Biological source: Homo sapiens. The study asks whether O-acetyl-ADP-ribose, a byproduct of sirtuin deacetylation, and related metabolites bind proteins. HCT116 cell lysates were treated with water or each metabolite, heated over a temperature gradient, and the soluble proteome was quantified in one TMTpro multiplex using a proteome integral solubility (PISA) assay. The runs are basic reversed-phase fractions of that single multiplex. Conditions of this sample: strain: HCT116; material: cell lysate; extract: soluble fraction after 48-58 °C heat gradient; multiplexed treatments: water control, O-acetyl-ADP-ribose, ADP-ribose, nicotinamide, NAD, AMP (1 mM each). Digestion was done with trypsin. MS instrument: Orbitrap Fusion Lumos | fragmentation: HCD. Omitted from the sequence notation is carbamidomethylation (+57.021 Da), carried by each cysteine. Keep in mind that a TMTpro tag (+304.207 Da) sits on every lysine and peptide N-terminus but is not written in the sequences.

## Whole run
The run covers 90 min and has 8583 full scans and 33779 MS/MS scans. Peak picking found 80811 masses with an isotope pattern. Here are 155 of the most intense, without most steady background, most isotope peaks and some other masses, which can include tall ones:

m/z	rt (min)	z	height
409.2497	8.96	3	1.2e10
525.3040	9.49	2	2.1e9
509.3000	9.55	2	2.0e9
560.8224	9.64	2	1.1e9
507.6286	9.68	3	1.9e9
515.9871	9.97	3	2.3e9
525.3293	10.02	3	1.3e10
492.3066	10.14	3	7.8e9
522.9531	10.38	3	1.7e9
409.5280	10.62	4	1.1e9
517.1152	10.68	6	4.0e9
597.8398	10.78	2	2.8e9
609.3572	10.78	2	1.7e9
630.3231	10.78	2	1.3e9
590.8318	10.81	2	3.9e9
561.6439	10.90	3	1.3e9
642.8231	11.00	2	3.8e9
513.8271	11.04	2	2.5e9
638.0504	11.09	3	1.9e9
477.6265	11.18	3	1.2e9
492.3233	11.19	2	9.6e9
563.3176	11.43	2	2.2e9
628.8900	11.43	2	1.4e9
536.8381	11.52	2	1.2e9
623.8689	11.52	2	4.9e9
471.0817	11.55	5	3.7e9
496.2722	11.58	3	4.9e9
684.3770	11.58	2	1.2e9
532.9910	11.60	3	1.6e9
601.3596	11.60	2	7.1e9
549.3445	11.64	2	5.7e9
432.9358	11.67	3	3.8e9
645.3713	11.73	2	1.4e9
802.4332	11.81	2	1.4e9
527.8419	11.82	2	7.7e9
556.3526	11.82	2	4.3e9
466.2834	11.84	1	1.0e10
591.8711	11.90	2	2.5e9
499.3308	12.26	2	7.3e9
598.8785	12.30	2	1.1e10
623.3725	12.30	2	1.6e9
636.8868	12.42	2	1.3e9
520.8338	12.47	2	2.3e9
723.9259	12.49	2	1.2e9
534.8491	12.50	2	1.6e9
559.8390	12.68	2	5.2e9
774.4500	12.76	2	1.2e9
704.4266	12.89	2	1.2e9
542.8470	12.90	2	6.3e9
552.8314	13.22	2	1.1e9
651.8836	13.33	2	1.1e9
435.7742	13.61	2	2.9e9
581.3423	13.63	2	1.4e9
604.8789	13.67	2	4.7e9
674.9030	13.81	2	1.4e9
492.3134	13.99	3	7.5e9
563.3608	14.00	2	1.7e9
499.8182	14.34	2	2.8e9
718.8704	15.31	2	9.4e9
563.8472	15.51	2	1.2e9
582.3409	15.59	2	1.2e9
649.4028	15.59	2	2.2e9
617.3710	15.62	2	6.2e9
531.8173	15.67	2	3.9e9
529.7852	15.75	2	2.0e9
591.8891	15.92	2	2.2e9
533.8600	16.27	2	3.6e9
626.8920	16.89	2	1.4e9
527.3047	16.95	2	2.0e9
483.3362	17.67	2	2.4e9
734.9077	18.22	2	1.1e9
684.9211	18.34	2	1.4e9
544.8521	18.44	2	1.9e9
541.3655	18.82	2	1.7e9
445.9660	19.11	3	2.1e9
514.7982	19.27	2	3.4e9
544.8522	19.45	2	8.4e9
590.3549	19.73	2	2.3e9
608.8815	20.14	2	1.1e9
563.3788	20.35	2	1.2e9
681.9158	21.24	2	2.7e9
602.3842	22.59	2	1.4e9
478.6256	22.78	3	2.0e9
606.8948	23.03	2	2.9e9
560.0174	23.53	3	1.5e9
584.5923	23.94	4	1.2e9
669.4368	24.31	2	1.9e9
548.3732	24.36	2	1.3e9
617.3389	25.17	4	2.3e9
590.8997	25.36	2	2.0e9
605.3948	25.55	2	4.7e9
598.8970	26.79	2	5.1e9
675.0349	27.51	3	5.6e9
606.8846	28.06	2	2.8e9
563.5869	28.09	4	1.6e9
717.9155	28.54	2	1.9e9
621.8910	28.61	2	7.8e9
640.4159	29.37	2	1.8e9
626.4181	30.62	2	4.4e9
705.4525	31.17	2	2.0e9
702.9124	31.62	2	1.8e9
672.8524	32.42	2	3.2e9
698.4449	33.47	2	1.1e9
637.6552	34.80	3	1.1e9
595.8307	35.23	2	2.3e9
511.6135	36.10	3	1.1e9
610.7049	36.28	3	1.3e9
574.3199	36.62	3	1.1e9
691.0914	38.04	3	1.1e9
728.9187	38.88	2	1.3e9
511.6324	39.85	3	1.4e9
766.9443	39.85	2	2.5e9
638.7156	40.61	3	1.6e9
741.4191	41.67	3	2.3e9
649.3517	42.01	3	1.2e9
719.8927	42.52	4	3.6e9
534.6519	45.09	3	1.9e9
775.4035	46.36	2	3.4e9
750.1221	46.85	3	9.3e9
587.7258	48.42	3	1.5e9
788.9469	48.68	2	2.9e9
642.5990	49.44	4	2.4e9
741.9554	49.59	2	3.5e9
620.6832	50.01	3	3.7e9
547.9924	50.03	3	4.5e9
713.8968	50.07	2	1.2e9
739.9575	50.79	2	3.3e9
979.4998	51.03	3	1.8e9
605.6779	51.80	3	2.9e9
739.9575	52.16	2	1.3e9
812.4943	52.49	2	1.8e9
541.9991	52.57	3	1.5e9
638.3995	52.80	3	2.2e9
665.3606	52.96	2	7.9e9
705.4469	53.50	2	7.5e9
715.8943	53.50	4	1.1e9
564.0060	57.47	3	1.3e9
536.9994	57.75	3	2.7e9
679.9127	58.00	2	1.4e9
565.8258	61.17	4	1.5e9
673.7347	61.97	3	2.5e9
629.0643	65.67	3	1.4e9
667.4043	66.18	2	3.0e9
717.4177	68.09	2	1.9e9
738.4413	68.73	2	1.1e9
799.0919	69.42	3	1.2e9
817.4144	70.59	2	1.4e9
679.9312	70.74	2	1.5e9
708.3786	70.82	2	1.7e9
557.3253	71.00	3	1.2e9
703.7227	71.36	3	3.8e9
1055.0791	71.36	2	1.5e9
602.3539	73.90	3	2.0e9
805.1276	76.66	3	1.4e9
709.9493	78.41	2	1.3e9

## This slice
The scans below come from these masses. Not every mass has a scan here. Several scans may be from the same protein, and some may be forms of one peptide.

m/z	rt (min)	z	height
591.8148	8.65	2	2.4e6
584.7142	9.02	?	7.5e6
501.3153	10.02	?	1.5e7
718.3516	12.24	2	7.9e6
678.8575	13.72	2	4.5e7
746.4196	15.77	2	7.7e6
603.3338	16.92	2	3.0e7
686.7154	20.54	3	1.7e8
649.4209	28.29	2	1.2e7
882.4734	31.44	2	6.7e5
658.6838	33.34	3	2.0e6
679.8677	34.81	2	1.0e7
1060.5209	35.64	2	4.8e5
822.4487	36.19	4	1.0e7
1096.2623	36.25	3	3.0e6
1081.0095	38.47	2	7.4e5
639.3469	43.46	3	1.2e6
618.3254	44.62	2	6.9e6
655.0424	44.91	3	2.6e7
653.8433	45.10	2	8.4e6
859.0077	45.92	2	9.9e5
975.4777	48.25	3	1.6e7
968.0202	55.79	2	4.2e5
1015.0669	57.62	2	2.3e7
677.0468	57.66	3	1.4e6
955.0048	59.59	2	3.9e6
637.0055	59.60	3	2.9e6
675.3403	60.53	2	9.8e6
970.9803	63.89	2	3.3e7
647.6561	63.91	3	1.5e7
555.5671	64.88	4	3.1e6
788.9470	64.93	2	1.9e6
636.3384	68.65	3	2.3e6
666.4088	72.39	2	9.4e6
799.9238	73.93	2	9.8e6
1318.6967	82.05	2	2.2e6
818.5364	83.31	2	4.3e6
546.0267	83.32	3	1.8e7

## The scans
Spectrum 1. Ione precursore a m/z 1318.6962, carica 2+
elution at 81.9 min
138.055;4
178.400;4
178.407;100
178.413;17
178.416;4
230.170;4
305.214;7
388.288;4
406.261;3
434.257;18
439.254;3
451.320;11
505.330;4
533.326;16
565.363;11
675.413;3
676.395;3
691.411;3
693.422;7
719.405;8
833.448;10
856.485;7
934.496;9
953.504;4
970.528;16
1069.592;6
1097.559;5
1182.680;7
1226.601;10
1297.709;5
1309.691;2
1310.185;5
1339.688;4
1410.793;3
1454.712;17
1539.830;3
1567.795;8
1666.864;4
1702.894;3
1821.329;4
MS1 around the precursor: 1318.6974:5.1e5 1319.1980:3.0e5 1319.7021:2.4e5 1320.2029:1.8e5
Ion assignments: 451.320: y1 +K, 565.363: y2 +N, 693.422: y3 +Q, 856.485: y4 +Y, 970.528: y5 +N, 1069.592: y6 +V, 1182.680: y7 +L, 1297.709: y8 +D, 1410.793: y9 +L, 1539.830: y10 +E, 1702.894: y11 +Y, 434.257: b1 +E, 533.326: b2 +V, 719.405: b3 +W, 833.448: b4 +N, 934.496: b5 +T, 1097.559: b6 +Y, 1226.601: b7 +E, 1339.688: b8 +L, 1454.712: b9 +D, 1567.795: b10 +L, 1666.864: b11 +V, 675.413: y3-H2O, 676.395: y3-NH3, 953.504: y5-NH3, 406.261: a1, 505.330: a2, 691.411: a3, 1309.691: p-H2O^2, 1310.185: p-NH3^2, 305.214: tag ion
Shortlist:
#1 EVWNTYELDLVNYQNK | very strong

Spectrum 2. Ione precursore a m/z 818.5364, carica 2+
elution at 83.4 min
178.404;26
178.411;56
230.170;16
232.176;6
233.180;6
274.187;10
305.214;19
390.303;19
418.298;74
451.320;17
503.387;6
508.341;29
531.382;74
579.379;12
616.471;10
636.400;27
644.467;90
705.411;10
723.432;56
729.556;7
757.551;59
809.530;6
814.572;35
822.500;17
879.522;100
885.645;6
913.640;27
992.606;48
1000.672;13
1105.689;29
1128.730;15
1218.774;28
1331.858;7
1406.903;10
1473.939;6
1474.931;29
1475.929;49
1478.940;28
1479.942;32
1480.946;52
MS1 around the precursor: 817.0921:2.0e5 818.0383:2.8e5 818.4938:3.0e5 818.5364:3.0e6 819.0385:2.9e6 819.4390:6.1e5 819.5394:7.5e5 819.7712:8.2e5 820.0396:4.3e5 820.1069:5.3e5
Ion assignments: 451.320: y1 +K, 508.341: y2 +G, 579.379: y3 +A, 636.400: y4 +G, 723.432: y5 +S, 822.500: y6 +V, 879.522: y7 +G, 992.606: y8 +I, 1105.689: y9 +L, 1218.774: y10 +L, 418.298: b1 +L, 531.382: b2 +L, 644.467: b3 +L, 757.551: b4 +I, 814.572: b5 +G, 913.640: b6 +V, 1000.672: b7 +S, 1128.730: b9 +GA, 390.303: a1, 503.387: a2, 616.471: a3, 729.556: a4, 885.645: a6, 809.530: p-H2O^2, 305.214: tag ion
Shortlist:
#1 LLLIGVSGAGK | very strong

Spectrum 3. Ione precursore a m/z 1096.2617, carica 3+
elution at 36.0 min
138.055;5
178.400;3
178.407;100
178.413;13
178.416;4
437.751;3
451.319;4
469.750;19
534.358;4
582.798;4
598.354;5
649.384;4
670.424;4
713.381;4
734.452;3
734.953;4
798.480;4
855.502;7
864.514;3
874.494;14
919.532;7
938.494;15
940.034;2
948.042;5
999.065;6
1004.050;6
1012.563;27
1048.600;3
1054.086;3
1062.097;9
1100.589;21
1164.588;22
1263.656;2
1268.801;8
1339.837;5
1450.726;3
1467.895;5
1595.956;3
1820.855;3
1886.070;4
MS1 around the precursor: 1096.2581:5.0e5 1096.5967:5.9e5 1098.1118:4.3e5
Ion assignments: 451.319: y1 +K, 598.354: y2 +M[Oxidation], 713.381: y3 +D, 938.494: y5 +PQ, 469.750: y5^2, 1164.588: y7 +PE, 582.798: y7^2, 1263.656: y8 +V, 1268.801: b9, 1339.837: b10 +A, 670.424: b10^2, 1467.895: b11 +Q, 734.452: b11^2, 1595.956: b12 +Q, 798.480: b12^2, 855.502: b13^2 +N, 919.532: b14^2 +Q, 948.042: b15^2 +G, 1012.563: b16^2 +E, 1062.097: b17^2 +V, 534.358: y2-CH4SO, 649.384: y3-CH4SO, 874.494: y5-CH4SO, 437.751: y5-CH4SO^2, 1100.589: y7-CH4SO, 1004.050: b16-NH3^2, 734.953: b11^2 13C
Shortlist:
#1 VLRPQVTAVAQQNQGEVPEPQDM[Oxidation]K | very strong

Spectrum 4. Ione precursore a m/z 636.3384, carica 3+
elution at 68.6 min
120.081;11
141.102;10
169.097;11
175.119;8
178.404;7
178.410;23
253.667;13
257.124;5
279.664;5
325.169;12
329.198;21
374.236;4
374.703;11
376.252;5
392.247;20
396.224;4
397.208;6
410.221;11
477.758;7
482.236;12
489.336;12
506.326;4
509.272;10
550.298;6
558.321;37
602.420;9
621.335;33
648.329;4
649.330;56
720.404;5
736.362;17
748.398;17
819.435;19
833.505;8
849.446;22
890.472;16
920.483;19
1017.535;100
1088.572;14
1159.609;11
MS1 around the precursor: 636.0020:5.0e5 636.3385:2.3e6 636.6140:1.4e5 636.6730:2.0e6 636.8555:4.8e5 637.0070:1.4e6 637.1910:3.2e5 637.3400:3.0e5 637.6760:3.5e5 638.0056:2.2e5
Ion assignments: 175.119: y1 +R, 550.298: y4 +FVE, 621.335: y5 +A, 736.362: y6 +D, 849.446: y7 +L, 920.483: y8 +A, 1017.535: y9 +P, 509.272: y9^2, 1088.572: y10 +A, 1159.609: y11 +A, 392.247: b1 +S, 649.330: b3 +PC, 748.398: b4 +V, 819.435: b5 +A, 890.472: b6 +A, 720.404: a4, 141.102: int AP-CO, 169.097: int AP, 397.208: int PALD, 120.081: imm(F)
Shortlist:
#1 SPCVAAPALDAFVER | very strong

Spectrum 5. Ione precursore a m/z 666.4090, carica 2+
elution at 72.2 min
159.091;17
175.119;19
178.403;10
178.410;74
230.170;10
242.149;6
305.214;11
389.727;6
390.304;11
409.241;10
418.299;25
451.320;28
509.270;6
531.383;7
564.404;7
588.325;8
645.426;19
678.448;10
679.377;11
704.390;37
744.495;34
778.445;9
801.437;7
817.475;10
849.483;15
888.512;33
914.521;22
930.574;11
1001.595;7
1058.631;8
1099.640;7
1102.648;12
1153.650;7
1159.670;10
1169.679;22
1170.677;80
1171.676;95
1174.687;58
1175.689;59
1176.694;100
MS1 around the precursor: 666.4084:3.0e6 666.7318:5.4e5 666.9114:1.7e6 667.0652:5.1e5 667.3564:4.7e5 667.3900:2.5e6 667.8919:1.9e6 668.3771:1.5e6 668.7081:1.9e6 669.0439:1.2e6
Ion assignments: 175.119: y1 +R, 588.325: y4 +WQV, 801.437: y6 +NV, 914.521: y7 +L, 418.299: b1 +L, 531.383: b2 +L, 645.426: b3 +N, 744.495: b4 +V, 930.574: b5 +W, 1058.631: b6 +Q, 390.304: a1, 159.091: imm(W), 305.214: tag ion
Shortlist:
#1 LLNVWQVR | very strong

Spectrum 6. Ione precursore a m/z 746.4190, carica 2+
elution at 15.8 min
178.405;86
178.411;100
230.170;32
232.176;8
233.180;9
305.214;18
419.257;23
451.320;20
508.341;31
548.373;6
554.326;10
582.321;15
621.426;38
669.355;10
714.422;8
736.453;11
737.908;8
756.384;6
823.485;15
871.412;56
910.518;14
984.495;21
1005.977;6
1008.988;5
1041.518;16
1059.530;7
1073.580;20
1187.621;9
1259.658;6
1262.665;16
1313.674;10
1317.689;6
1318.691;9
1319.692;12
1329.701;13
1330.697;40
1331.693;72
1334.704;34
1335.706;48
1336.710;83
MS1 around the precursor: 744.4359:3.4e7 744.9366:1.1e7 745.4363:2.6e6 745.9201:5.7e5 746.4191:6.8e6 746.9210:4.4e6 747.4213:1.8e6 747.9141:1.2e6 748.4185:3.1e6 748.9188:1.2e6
Ion assignments: 451.320: y1 +K, 508.341: y2 +G, 621.426: y3 +L, 736.453: y4 +D, 823.485: y5 +S, 910.518: y6 +S, 1073.580: y7 +Y, 419.257: b1 +N, 582.321: b2 +Y, 669.355: b3 +S, 756.384: b4 +S, 871.412: b5 +D, 984.495: b6 +L, 1041.518: b7 +G, 554.326: a2, 737.908: p-NH3^2, 305.214: tag ion
Shortlist:
#1 NYSSDLGK | very strong

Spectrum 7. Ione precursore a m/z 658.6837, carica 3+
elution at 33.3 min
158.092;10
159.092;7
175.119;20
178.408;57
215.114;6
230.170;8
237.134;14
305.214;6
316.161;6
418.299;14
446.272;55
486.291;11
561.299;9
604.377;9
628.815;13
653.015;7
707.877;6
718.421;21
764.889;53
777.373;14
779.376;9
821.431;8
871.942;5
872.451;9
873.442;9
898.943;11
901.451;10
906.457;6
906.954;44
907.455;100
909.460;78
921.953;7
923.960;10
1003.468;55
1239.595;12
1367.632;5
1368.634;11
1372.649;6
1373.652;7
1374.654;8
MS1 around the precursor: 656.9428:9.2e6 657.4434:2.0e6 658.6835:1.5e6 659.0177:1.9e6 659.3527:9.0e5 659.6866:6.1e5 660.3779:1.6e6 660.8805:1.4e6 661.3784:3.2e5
Ion assignments: 175.119: y1 +R, 446.272: y4 +LTG, 561.299: y5 +D, 777.373: y7 +SE, 1003.468: y9 +PE, 628.815: y11^2 +PR, 418.299: b1 +L, 604.377: b2 +W, 718.421: b3 +N, 486.291: b5^2 +PR, 764.889: b10^2, 821.431: b11^2 +L, 158.092: y1-NH3, 215.114: y2-NH3, 316.161: y3-NH3, 1239.595: y11-NH3, 159.092: imm(W), 305.214: tag ion
Shortlist:
#1 LWNPRPESEDLTGR | very strong

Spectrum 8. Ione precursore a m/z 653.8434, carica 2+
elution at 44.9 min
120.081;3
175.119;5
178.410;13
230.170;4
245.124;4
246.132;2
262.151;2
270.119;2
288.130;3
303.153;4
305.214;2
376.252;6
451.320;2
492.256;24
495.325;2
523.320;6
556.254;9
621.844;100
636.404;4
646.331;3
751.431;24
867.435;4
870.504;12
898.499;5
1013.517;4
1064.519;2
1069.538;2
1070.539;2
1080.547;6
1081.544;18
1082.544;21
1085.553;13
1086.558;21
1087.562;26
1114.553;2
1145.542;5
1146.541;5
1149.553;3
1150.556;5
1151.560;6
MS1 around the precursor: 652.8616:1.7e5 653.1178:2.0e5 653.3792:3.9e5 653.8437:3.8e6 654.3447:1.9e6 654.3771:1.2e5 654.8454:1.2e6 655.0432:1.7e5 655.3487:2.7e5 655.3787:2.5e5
Ion assignments: 175.119: y1 +R, 262.151: y2 +S, 556.254: y4 +FM[Oxidation], 376.252: b1 +A, 523.320: b2 +F, 636.404: b3 +I, 751.431: b4 +D, 898.499: b5 +F, 245.124: y2-NH3, 492.256: y4-CH4SO, 270.119: y4-NH3^2, 867.435: y7-CH4SO, 1114.553: b7-H2O, 495.325: a2, 870.504: a5, 621.844: p-CH4SO^2, 120.081: imm(F), 305.214: tag ion
Shortlist:
#1 AFIDFM[Oxidation]SR | very strong

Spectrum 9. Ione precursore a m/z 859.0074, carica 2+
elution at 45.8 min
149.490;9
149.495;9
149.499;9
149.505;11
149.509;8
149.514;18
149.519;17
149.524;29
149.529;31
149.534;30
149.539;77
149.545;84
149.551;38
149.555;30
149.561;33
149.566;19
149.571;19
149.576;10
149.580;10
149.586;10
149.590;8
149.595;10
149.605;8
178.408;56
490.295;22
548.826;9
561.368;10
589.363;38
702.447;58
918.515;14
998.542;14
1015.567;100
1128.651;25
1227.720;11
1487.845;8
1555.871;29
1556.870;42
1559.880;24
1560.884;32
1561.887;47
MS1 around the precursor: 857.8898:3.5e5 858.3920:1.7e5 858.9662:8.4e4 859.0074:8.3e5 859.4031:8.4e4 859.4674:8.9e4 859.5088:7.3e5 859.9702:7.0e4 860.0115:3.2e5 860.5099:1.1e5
Ion assignments: 918.515: y9, 1015.567: y10 +P, 1128.651: y11 +L, 1227.720: y12 +V, 490.295: b2 +GQ, 589.363: b3 +V, 702.447: b4 +L, 998.542: y10-NH3, 561.368: a3
Shortlist:
#1 GQVLPPPLAGPPNR | strong

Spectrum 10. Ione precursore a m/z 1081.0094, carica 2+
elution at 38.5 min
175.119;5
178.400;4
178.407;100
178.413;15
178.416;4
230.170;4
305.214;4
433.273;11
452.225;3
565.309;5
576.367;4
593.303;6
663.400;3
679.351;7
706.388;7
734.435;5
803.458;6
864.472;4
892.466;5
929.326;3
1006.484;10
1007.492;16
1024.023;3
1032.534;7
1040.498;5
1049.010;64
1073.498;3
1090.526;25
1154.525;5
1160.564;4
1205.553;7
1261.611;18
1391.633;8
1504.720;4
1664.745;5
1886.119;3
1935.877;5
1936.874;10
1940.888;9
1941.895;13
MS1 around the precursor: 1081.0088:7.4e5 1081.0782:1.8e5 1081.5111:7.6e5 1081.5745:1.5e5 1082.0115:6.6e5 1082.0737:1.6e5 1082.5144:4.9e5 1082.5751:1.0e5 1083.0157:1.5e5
Ion assignments: 175.119: y1 +R, 452.225: y3 +YN, 565.309: y4 +I, 679.351: y5 +N, 433.273: b1 +Q, 593.303: b2 +C, 706.388: b3 +L, 892.466: b4 +W, 1007.492: b5 +D, 1154.525: b6 +M[Oxidation], 1090.526: y9-CH4SO, 1205.553: y10-CH4SO, 1391.633: y11-CH4SO, 1504.720: y12-CH4SO, 1664.745: y13-CH4SO, 864.472: a4, 1049.010: p-CH4SO^2, 305.214: tag ion
Shortlist:
#1 QCLWDM[Oxidation]QAENIYNR | very strong

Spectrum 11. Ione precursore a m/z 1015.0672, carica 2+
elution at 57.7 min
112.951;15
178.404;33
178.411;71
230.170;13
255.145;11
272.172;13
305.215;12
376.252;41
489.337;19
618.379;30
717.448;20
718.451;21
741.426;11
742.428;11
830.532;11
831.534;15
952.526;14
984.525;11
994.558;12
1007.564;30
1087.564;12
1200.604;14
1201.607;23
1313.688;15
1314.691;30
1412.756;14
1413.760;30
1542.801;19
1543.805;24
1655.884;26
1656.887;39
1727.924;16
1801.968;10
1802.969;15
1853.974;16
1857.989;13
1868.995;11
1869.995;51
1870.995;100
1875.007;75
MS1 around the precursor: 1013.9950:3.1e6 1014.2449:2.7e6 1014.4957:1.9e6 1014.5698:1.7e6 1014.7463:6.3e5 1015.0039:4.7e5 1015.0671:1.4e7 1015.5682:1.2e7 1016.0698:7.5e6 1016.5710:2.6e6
Ion assignments: 272.172: y2 +PR, 741.426: y7, 376.252: b1 +A, 489.337: b2 +L, 618.379: b3 +E, 717.448: b4 +V, 830.532: b5 +L, 255.145: y2-NH3, 305.215: tag ion
Shortlist:
#1 ALEVLNSQETGPTLPR | very strong

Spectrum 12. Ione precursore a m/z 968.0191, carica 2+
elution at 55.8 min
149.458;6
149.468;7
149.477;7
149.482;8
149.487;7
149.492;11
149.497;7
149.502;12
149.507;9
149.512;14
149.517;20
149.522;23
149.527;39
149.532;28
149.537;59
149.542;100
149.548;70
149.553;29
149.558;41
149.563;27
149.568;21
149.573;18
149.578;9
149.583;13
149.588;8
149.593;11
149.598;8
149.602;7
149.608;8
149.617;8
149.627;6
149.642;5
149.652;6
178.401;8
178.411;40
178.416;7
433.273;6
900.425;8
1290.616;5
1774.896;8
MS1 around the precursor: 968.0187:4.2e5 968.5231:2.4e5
Ion assignments: 900.425: y7, 1290.616: y10 +YLN, 433.273: b1 +Q
Shortlist:
#1 QVIYLNPPIEECR | weak

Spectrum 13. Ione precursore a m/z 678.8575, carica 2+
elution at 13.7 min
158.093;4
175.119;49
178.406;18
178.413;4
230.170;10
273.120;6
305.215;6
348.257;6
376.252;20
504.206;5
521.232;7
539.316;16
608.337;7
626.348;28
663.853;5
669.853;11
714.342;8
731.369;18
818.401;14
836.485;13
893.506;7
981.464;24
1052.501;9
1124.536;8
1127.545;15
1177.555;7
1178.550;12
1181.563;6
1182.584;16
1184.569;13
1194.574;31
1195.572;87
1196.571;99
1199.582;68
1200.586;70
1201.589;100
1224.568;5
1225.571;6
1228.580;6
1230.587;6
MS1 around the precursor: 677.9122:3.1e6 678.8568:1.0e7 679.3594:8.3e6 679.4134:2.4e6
Ion assignments: 175.119: y1 +R, 521.232: y5, 731.369: y7 +PL, 818.401: y8 +S, 981.464: y9 +Y, 376.252: b1 +A, 539.316: b2 +Y, 626.348: b3 +S, 836.485: b5 +PL, 893.506: b6 +G, 158.093: y1-NH3, 273.120: y2-NH3, 504.206: y5-NH3, 714.342: y7-NH3, 608.337: b3-H2O, 348.257: a1, 669.853: p-H2O^2, 305.215: tag ion
Shortlist:
#1 AYSPLGSSDR | very strong

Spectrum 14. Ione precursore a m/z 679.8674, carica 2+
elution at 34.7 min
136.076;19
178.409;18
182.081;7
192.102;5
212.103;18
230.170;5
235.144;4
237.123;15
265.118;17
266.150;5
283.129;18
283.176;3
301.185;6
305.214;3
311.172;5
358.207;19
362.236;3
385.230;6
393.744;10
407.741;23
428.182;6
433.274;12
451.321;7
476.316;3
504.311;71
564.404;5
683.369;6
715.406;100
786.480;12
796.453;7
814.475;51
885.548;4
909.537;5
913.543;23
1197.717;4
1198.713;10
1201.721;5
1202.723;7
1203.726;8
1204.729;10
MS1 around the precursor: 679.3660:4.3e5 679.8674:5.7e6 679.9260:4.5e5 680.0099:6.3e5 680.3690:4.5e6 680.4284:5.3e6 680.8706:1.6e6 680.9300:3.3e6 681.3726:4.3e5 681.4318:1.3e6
Ion assignments: 182.081: y1 +Y, 283.129: y2 +T, 362.236: b1 +G, 433.274: b2 +A, 504.311: b3 +A, 715.406: b5 +PN, 814.475: b6 +V, 913.543: b7 +V, 265.118: y2-H2O, 428.182: y3-H2O, 476.316: a3, 786.480: a6, 885.548: a7, 212.103: int PN, 311.172: int PNV, 136.076: imm(Y), 305.214: tag ion
Shortlist:
#1 GAAPNVVYTY | very strong

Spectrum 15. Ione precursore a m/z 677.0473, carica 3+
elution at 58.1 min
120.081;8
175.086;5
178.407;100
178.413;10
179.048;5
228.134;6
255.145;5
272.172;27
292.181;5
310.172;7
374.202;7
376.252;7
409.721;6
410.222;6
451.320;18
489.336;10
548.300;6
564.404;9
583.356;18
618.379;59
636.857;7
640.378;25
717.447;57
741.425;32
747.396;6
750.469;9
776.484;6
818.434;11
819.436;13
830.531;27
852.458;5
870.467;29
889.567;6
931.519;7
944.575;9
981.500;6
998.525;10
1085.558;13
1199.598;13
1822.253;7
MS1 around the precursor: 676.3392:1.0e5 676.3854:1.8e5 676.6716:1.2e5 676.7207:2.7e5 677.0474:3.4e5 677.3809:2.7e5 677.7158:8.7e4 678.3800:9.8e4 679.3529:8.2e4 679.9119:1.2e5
Same neutral mass as scan 11, at another charge and at about the same time. Shared peaks include scan 11's b1, b2, b3, b4, b5, y2 and y7.
Ion assignments: 272.172: y2 +PR, 583.356: y5 +PTL, 292.181: y5^2, 640.378: y6 +G, 741.425: y7 +T, 870.467: y8 +E, 998.525: y9 +Q, 1085.558: y10 +S, 1199.598: y11 +N, 376.252: b1 +A, 489.336: b2 +L, 618.379: b3 +E, 717.447: b4 +V, 830.531: b5 +L, 944.575: b6 +N, 255.145: y2-NH3, 852.458: y8-H2O, 981.500: y9-NH3, 818.434: y15-H2O^2, 228.134: int LN
Shortlist:
#1 ALEVLNSQETGPTLPR | very strong

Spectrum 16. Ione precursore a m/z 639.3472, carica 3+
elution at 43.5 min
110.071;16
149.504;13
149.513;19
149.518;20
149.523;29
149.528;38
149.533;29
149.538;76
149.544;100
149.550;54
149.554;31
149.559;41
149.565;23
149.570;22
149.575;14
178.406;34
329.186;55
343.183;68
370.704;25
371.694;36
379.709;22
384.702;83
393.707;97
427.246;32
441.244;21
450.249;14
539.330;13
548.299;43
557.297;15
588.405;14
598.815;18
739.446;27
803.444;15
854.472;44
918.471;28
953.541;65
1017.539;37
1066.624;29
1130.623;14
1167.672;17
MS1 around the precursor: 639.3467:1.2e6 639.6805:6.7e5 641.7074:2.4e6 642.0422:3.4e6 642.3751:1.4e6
Ion assignments: 803.444: y7, 918.471: y8 +D, 1017.539: y9 +V, 1130.623: y10 +I, 548.299: b2 +QD, 343.183: b3^2 +H, 393.707: b4^2 +T, 450.249: b5^2 +I, 557.297: b7^2 +VD, 539.330: y5-CH4SO, 739.446: y7-CH4SO, 854.472: y8-CH4SO, 953.541: y9-CH4SO, 1066.624: y10-CH4SO, 1167.672: y11-CH4SO, 384.702: b4-H2O^2, 441.244: b5-H2O^2, 598.815: b8-H2O^2, 110.071: imm(H)
Shortlist:
#1 QDHTIVDTVLM[Oxidation]APR | strong

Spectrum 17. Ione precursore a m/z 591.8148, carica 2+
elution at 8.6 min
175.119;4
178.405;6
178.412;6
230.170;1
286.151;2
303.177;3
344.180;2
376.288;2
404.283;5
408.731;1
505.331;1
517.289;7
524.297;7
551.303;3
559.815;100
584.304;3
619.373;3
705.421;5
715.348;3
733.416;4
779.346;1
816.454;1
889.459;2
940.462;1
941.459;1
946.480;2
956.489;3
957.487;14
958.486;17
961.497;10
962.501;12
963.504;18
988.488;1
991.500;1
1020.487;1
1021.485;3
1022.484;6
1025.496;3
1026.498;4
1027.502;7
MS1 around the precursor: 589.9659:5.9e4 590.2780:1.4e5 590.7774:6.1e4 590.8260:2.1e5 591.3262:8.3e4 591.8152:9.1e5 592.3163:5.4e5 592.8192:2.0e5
Ion assignments: 175.119: y1 +R, 303.177: y2 +Q, 779.346: y6, 404.283: b1 +V, 505.331: b2 +T, 619.373: b3 +N, 733.416: b4 +N, 286.151: y2-NH3, 715.348: y6-CH4SO, 816.454: b5-CH4SO, 376.288: a1, 705.421: a4, 559.815: p-CH4SO^2
Shortlist:
#1 VTNNM[Oxidation]QR | strong

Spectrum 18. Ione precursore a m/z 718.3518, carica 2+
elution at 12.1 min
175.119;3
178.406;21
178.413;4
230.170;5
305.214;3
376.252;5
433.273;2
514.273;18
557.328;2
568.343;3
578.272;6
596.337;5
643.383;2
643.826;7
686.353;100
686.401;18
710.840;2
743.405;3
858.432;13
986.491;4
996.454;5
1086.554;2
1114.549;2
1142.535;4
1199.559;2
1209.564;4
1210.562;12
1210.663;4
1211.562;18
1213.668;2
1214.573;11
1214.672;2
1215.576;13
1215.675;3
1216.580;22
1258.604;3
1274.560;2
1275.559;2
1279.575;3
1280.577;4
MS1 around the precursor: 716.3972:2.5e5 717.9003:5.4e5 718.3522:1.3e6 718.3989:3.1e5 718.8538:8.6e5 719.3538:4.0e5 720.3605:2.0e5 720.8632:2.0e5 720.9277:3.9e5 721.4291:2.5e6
Ion assignments: 175.119: y1 +R, 578.272: y4 +QQM[Oxidation], 376.252: b1 +A, 433.273: b2 +G, 596.337: b3 +Y, 743.405: b4 +F, 858.432: b5 +D, 986.491: b6 +Q, 1114.549: b7 +Q, 514.273: y4-CH4SO, 996.454: y8-CH4SO, 568.343: a3, 1086.554: a7, 686.353: p-CH4SO^2, 305.214: tag ion
Shortlist:
#1 AGYFDQQM[Oxidation]R | strong

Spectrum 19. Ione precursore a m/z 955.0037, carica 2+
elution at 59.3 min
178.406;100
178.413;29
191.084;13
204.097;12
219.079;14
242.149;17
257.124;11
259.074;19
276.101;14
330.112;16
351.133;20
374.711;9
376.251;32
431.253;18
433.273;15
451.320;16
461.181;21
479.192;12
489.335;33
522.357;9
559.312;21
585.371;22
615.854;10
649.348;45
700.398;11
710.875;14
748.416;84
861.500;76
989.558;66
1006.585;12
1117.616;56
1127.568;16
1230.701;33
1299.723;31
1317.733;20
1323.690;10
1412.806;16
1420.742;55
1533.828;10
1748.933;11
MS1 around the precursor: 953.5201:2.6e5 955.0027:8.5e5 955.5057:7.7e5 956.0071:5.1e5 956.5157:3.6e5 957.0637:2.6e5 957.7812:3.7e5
Ion assignments: 204.097: y2 +AN, 351.133: y3 +M[Oxidation], 479.192: y4 +Q, 433.273: b1 +Q, 649.348: b3 +TD, 748.416: b4 +V, 861.500: b5 +L, 989.558: b6 +Q, 1117.616: b7 +Q, 1230.701: b8 +L, 1317.733: b9 +S, 461.181: y4-H2O, 1299.723: b9-H2O, 1412.806: b10-H2O, 191.084: int M[Oxidation]A-CO, 219.079: int M[Oxidation]A, 242.149: int LQ, 257.124: int QQ, 276.101: int QM[Oxidation]
Shortlist:
#1 QTDVLQQLSIQM[Oxidation]AN | very strong

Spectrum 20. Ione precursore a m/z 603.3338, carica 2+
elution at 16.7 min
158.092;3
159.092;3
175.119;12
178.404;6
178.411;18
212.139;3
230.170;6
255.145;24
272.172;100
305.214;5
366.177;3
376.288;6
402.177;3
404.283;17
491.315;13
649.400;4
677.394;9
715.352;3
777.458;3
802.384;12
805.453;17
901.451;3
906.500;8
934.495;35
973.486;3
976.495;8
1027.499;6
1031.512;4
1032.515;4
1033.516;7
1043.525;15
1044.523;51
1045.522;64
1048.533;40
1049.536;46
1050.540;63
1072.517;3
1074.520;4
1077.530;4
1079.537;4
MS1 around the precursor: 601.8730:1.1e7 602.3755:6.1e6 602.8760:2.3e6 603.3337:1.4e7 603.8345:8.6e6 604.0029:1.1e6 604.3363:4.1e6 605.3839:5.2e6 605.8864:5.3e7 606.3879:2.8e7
Ion assignments: 175.119: y1 +R, 272.172: y2 +P, 715.352: y5 +WQE, 802.384: y6 +S, 404.283: b1 +V, 491.315: b2 +S, 677.394: b3 +W, 805.453: b4 +Q, 934.495: b5 +E, 158.092: y1-NH3, 255.145: y2-NH3, 376.288: a1, 649.400: a3, 777.458: a4, 906.500: a5, 402.177: int SWQ, 159.092: imm(W), 305.214: tag ion
Shortlist:
#1 VSWQEPR | very strong

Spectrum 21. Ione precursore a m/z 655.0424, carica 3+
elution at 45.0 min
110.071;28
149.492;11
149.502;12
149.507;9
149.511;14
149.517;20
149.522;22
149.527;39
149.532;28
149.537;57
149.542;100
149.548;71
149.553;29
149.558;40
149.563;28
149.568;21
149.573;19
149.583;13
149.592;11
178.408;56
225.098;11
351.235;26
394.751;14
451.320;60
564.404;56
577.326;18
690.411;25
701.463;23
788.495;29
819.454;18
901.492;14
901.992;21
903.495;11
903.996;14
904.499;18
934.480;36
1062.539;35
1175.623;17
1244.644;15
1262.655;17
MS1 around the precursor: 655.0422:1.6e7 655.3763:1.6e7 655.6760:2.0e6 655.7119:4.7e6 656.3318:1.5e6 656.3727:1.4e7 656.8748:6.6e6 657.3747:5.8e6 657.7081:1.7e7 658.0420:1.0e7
Ion assignments: 451.320: y1 +K, 564.404: y2 +L, 701.463: y3 +H, 351.235: y3^2, 788.495: y4 +S, 394.751: y4^2, 577.326: b3 +NGT, 690.411: b4 +L, 819.454: b5 +E, 934.480: b6 +D, 1062.539: b7 +Q, 1175.623: b8 +L, 1262.655: b9 +S, 1244.644: b9-H2O, 110.071: imm(H)
Shortlist:
#1 NGTLEDQLSHLK | very strong

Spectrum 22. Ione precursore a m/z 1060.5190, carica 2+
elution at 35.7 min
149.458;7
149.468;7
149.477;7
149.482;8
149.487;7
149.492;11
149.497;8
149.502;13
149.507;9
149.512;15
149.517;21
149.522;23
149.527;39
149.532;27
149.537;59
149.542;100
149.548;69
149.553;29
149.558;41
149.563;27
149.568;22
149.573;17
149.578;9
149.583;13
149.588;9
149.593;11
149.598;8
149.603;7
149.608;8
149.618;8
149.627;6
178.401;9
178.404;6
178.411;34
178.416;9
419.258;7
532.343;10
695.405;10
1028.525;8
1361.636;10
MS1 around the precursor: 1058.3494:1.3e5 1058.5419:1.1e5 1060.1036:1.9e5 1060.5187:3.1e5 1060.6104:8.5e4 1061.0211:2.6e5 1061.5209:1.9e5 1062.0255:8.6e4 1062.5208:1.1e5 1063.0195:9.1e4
Ion assignments: none made
Shortlist: not identified

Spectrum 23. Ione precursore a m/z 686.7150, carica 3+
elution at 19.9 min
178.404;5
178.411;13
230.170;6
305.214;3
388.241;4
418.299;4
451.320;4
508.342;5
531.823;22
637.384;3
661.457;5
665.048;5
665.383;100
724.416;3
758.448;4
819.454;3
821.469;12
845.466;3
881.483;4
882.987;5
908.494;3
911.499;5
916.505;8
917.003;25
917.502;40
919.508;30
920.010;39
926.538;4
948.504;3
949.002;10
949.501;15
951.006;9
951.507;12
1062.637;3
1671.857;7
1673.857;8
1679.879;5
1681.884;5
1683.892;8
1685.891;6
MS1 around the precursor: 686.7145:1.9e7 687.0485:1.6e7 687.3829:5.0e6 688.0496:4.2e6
Ion assignments: 451.320: y1 +K, 508.342: y2 +G, 637.384: y3 +E, 724.416: y4 +S, 821.469: y5 +P, 418.299: b1 +L, 388.241: b4^2 +SNR, 758.448: b4-NH3, 926.538: b6-NH3, 665.383: p-CH4SO^3, 305.214: tag ion
Shortlist:
#1 LSNRPAFM[Oxidation]PSEGK | moderate
#2 ISNRPAFM[Oxidation]PSEGK | very weak
I/L variants: identical fragment masses.

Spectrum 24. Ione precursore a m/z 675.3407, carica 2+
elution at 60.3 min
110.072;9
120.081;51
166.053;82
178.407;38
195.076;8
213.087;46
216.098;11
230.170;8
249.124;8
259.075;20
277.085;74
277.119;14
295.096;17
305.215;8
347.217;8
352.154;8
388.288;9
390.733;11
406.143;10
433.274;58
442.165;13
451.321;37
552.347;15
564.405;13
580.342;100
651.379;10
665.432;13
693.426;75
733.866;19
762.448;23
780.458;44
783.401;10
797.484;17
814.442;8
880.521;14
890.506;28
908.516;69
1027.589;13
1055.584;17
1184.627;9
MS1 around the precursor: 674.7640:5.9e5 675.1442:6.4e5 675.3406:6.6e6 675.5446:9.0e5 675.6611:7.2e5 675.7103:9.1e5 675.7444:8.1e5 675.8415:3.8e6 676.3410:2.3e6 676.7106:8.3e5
Ion assignments: 166.053: y1 +M[Oxidation], 295.096: y2 +E, 442.165: y3 +F, 433.274: b1 +Q, 580.342: b2 +F, 693.426: b3 +L, 780.458: b4 +S, 908.516: b5 +Q, 1055.584: b6 +F, 1184.627: b7 +E, 277.085: y2-H2O, 762.448: b4-H2O, 890.506: b5-H2O, 552.347: a2, 665.432: a3, 880.521: a5, 1027.589: a6, 216.098: int SQ, 249.124: int FE-CO, 277.119: int FE, 120.081: imm(F), 305.215: tag ion
Shortlist:
#1 QFLSQFEM[Oxidation] | very strong

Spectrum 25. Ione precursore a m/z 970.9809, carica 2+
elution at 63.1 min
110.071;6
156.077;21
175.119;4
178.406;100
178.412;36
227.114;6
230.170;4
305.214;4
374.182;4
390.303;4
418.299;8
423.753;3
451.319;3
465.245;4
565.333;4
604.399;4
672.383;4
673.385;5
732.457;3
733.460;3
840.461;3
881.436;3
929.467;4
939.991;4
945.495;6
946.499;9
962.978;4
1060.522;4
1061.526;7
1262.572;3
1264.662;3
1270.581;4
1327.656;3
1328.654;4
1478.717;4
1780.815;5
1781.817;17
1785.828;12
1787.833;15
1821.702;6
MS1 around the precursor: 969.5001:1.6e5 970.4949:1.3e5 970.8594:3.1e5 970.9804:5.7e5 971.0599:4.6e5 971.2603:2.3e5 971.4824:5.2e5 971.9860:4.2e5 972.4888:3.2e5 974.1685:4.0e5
Ion assignments: 175.119: y1 +R, 672.383: y5, 945.495: y7 +CI, 1060.522: y8 +D, 1262.572: y10 +SD, 465.245: b1 +C, 881.436: b5, 305.214: tag ion
Shortlist:
#1 CTLSDDCIPLTWR | strong

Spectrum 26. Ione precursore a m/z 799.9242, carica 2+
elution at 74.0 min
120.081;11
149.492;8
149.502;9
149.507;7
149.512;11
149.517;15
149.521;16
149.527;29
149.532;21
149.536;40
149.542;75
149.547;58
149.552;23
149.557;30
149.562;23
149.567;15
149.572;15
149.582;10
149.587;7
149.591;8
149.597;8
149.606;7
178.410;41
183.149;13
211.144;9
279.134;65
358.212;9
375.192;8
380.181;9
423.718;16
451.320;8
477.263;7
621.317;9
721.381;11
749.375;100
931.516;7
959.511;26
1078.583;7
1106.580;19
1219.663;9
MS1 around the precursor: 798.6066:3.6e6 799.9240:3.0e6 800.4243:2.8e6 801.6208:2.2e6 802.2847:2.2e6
Ion assignments: 279.134: y2 +PY, 380.181: y3 +T, 477.263: b2 +GD, 621.317: b4 +SG, 749.375: b5 +Q, 959.511: b7 +PL, 1106.580: b8 +F, 1219.663: b9 +L, 721.381: a5, 931.516: a7, 1078.583: a8, 358.212: int PLF, 120.081: imm(F)
Shortlist:
#1 GDSGQPLFLTPY | very strong

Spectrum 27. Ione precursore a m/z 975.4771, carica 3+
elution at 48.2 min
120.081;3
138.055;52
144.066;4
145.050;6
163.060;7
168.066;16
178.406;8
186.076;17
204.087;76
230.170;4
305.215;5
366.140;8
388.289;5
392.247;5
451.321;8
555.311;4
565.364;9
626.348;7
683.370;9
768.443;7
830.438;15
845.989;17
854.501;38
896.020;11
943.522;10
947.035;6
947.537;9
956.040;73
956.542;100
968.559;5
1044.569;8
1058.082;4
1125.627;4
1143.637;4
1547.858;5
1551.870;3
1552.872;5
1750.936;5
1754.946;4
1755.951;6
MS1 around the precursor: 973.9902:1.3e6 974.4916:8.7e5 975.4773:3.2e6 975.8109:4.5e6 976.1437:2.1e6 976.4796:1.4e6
Ion assignments: 451.321: y1 +K, 565.364: y2 +N, 392.247: b1 +S, 555.311: b2 +Y, 626.348: b3 +A, 683.370: b4 +G, 830.438: b5 +F, 943.522: b6 +L, 1044.569: b7 +T, 1143.637: b8 +V, 1125.627: b8-H2O, 138.055: HexNAc fragment oxonium, 144.066: HexNAc fragment oxonium, 168.066: HexNAc-2H2O oxonium, 186.076: HexNAc-H2O oxonium, 204.087: HexNAc oxonium, 366.140: HexHexNAc oxonium, 854.501: Y0^2, 956.040: Y1^2, 120.081: imm(F), 305.215: tag ion, 956.542: Y1^2 13C
Shortlist:
#1 SYAGFLTVN[Glycan:HexNAc2Hex5]K | strong

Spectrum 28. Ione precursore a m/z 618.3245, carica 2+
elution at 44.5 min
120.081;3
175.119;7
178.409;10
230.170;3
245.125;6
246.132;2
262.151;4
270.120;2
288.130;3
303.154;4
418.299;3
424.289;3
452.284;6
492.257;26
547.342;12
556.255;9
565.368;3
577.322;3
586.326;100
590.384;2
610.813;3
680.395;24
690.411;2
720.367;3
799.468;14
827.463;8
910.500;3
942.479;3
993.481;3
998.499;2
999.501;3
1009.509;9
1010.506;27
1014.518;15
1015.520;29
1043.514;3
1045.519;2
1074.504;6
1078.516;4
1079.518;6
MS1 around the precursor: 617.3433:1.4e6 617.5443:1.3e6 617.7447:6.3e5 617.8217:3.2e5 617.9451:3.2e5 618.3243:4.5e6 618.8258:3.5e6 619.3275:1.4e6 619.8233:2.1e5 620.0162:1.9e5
Against scan 8, this peptide measures about 71.04 Da lighter. The peaks in common include scan 8's y1, y2 and y4. Shifted by that mass: that scan's b2 to 452.284 (b1 here), b3 to 565.368 (b2 here), b4 to 680.395 (b3 here), b5 to 827.463 (b4 here).
Ion assignments: 175.119: y1 +R, 262.151: y2 +S, 556.255: y4 +FM[Oxidation], 452.284: b1 +F, 565.368: b2 +I, 680.395: b3 +D, 827.463: b4 +F, 245.125: y2-NH3, 492.257: y4-CH4SO, 270.120: y4-NH3^2, 720.367: y6-CH4SO, 910.500: b5-CH4SO, 1043.514: b6-H2O, 424.289: a1, 799.468: a4, 586.326: p-CH4SO^2, 120.081: imm(F)
Shortlist:
#1 FIDFM[Oxidation]SR | very strong

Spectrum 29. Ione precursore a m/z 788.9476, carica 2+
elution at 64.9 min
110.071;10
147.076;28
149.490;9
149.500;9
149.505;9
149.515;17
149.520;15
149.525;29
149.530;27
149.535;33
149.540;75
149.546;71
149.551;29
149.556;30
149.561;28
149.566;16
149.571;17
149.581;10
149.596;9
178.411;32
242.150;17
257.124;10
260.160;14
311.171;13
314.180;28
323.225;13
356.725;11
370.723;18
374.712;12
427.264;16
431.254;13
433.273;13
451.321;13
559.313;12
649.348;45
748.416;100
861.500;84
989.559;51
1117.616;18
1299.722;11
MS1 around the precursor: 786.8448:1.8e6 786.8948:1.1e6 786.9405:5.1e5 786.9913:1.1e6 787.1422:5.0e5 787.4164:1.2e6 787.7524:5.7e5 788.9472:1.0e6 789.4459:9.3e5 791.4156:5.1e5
Against scan 19, this peptide measures about 332.11 Da lighter. The peaks in common include scan 19's b1, b3, b4, b5, b6 and b7. Moved by the same mass: that scan's y4 to 147.076 (y1 here).
Ion assignments: 147.076: y1 +Q, 260.160: y2 +I, 433.273: b1 +Q, 649.348: b3 +TD, 748.416: b4 +V, 861.500: b5 +L, 989.559: b6 +Q, 1117.616: b7 +Q, 242.150: y2-H2O, 1299.722: b9-H2O
Shortlist:
#1 QTDVLQQLSIQ | very strong

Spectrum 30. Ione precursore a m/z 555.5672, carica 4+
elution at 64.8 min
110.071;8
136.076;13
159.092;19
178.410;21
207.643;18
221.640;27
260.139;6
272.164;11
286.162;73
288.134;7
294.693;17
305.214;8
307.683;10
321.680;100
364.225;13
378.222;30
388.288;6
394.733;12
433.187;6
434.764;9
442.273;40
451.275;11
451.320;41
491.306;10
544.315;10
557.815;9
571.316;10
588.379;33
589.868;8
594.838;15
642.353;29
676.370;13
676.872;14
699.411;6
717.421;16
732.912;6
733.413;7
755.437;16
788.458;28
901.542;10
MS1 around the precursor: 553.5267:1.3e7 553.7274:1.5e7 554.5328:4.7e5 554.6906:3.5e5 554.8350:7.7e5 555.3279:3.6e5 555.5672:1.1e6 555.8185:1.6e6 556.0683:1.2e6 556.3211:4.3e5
Ion assignments: 451.320: y1 +K, 588.379: y2 +H, 294.693: y2^2, 717.421: y3 +E, 788.458: y4 +A, 394.733: y4^2, 901.542: y5 +L, 451.275: y5^2, 544.315: y6^2 +W, 594.838: y7^2 +T, 676.370: y8^2 +Y, 732.912: y9^2 +L, 442.273: b1 +H, 221.640: b1^2, 571.316: b2 +E, 286.162: b2^2, 642.353: b3 +A, 321.680: b3^2, 755.437: b4 +L, 378.222: b4^2, 434.764: b5^2 +L, 699.411: y3-H2O, 557.815: b7-H2O^2, 260.139: int TW-CO, 288.134: int TW, 110.071: imm(H), 136.076: imm(Y), 159.092: imm(W), 305.214: tag ion, 676.872: y8^2 13C, 733.413: y9^2 13C
Shortlist:
#1 HEALLYTWLAEHK | very strong

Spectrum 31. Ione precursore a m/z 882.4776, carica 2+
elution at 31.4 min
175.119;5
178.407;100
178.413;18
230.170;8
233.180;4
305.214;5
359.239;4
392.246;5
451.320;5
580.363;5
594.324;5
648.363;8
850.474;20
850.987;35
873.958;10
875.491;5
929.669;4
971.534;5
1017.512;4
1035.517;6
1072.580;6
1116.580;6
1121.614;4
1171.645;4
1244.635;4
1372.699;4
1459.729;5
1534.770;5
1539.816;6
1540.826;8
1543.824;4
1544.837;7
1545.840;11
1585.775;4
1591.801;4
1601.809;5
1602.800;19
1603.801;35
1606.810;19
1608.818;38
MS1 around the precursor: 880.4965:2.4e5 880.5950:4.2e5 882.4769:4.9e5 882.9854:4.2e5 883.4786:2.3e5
Ion assignments: 175.119: y1 +R, 359.239: y3 +AL, 1017.512: y8, 1116.580: y9 +V, 1244.635: y10 +Q, 1372.699: y11 +Q, 392.246: b1 +S, 648.363: b3 +QQ, 875.491: b5 +VQ, 1035.517: b6 +C, 873.958: p-NH3^2, 305.214: tag ion
Shortlist:
#1 SQQVQCIQEALR | strong

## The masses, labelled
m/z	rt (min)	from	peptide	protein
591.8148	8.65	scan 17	VTNNM[Oxidation]QR	ITGB4
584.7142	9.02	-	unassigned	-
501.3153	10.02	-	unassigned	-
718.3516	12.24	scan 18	AGYFDQQM[Oxidation]R	DYNC1H1
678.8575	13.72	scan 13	AYSPLGSSDR	AKR1A1
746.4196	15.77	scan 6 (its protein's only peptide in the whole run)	NYSSDLGK	TIMELESS (rests on one peptide)
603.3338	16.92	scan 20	VSWQEPR	ITGB4
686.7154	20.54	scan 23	LSNRPAFM[Oxidation]PSEGK (I or L uncertain)	ACTN4 (or a close relative)
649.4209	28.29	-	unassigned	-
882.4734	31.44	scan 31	SQQVQCIQEALR	DYNC1H1
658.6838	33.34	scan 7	LWNPRPESEDLTGR	WDTC1
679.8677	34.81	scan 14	GAAPNVVYTY	CPSF6 (or a close relative)
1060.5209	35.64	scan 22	unassigned	-
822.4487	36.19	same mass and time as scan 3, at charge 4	VLRPQVTAVAQQNQGEVPEPQDM[Oxidation]K	DYNC1H1
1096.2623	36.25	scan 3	VLRPQVTAVAQQNQGEVPEPQDM[Oxidation]K	DYNC1H1
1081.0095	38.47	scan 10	QCLWDM[Oxidation]QAENIYNR	DYNC1H1
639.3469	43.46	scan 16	QDHTIVDTVLM[Oxidation]APR	ITGB4
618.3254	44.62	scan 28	FIDFM[Oxidation]SR	ACTN4 (or a close relative)
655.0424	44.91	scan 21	NGTLEDQLSHLK	ACTN4
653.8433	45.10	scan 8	AFIDFM[Oxidation]SR	ACTN4 (or a close relative)
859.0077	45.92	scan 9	GQVLPPPLAGPPNR	CPSF6 (or a close relative)
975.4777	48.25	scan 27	SYAGFLTVN[Glycan:HexNAc2Hex5]K	CPVL
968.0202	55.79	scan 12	QVIYLNPPIEECR (only a guess)	DYNC1H1, if the peptide is right
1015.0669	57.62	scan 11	ALEVLNSQETGPTLPR	ENAH
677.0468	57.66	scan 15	ALEVLNSQETGPTLPR	ENAH
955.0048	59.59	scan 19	QTDVLQQLSIQM[Oxidation]AN	DYNC1H1
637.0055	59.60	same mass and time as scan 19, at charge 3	QTDVLQQLSIQM[Oxidation]AN	DYNC1H1
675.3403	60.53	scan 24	QFLSQFEM[Oxidation]	CPSF6 (or a close relative)
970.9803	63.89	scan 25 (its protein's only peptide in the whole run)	CTLSDDCIPLTWR	CD320 (rests on one peptide)
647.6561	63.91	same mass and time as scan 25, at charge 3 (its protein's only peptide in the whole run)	CTLSDDCIPLTWR	CD320 (rests on one peptide)
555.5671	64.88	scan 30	HEALLYTWLAEHK	DYNC1H1
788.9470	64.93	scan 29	QTDVLQQLSIQ	DYNC1H1
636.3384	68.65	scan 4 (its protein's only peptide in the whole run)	SPCVAAPALDAFVER	KCNK6 (rests on one peptide)
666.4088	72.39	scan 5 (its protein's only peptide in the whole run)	LLNVWQVR	WDR43 (rests on one peptide)
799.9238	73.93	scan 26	GDSGQPLFLTPY	CPVL
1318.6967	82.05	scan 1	EVWNTYELDLVNYQNK	DYNC1H1
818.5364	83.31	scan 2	LLLIGVSGAGK	DYNC1H1
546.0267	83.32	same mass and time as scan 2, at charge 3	LLLIGVSGAGK	DYNC1H1

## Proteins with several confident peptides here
- Scans 1, 2, 3, 10, 18, 19, 29, 30 and 31: 9 peptides of Cytoplasmic dynein 1 heavy chain 1 (DYNC1H1, Q14204). These scans cover residues 483-506, 1058-1071, 1468-1483, 1850-1863, 1972-1983, 2577-2589, 2933-2943 and 3517-3525 of its 4646 residues. Scan 12 may belong here too.
- Scans 8, 21, 23 and 28: 4 peptides of Alpha-actinin-4 (ACTN4, O43707). These scans cover residues 366-378, 680-691 and 830-837 of its 911 residues. 3 of the peptides could also come from a close relative.
- Scans 9, 14 and 24: 3 peptides of Isoform 2 of Cleavage and polyadenylation specificity factor subunit 6 (CPSF6, Q16630-2). These scans cover residues 67-76, 162-169 and 293-306 of its 588 residues. Each could also come from a close relative.
- Scans 16, 17 and 20: 3 peptides of Integrin beta-4 (ITGB4, P16144). These scans cover residues 794-800, 879-892 and 1546-1552 of its 1822 residues.
- Scans 26 and 27: 2 peptides of Probable serine carboxypeptidase CPVL (CPVL, Q9H3G5). These scans cover residues 37-48 and 73-82 of its 476 residues.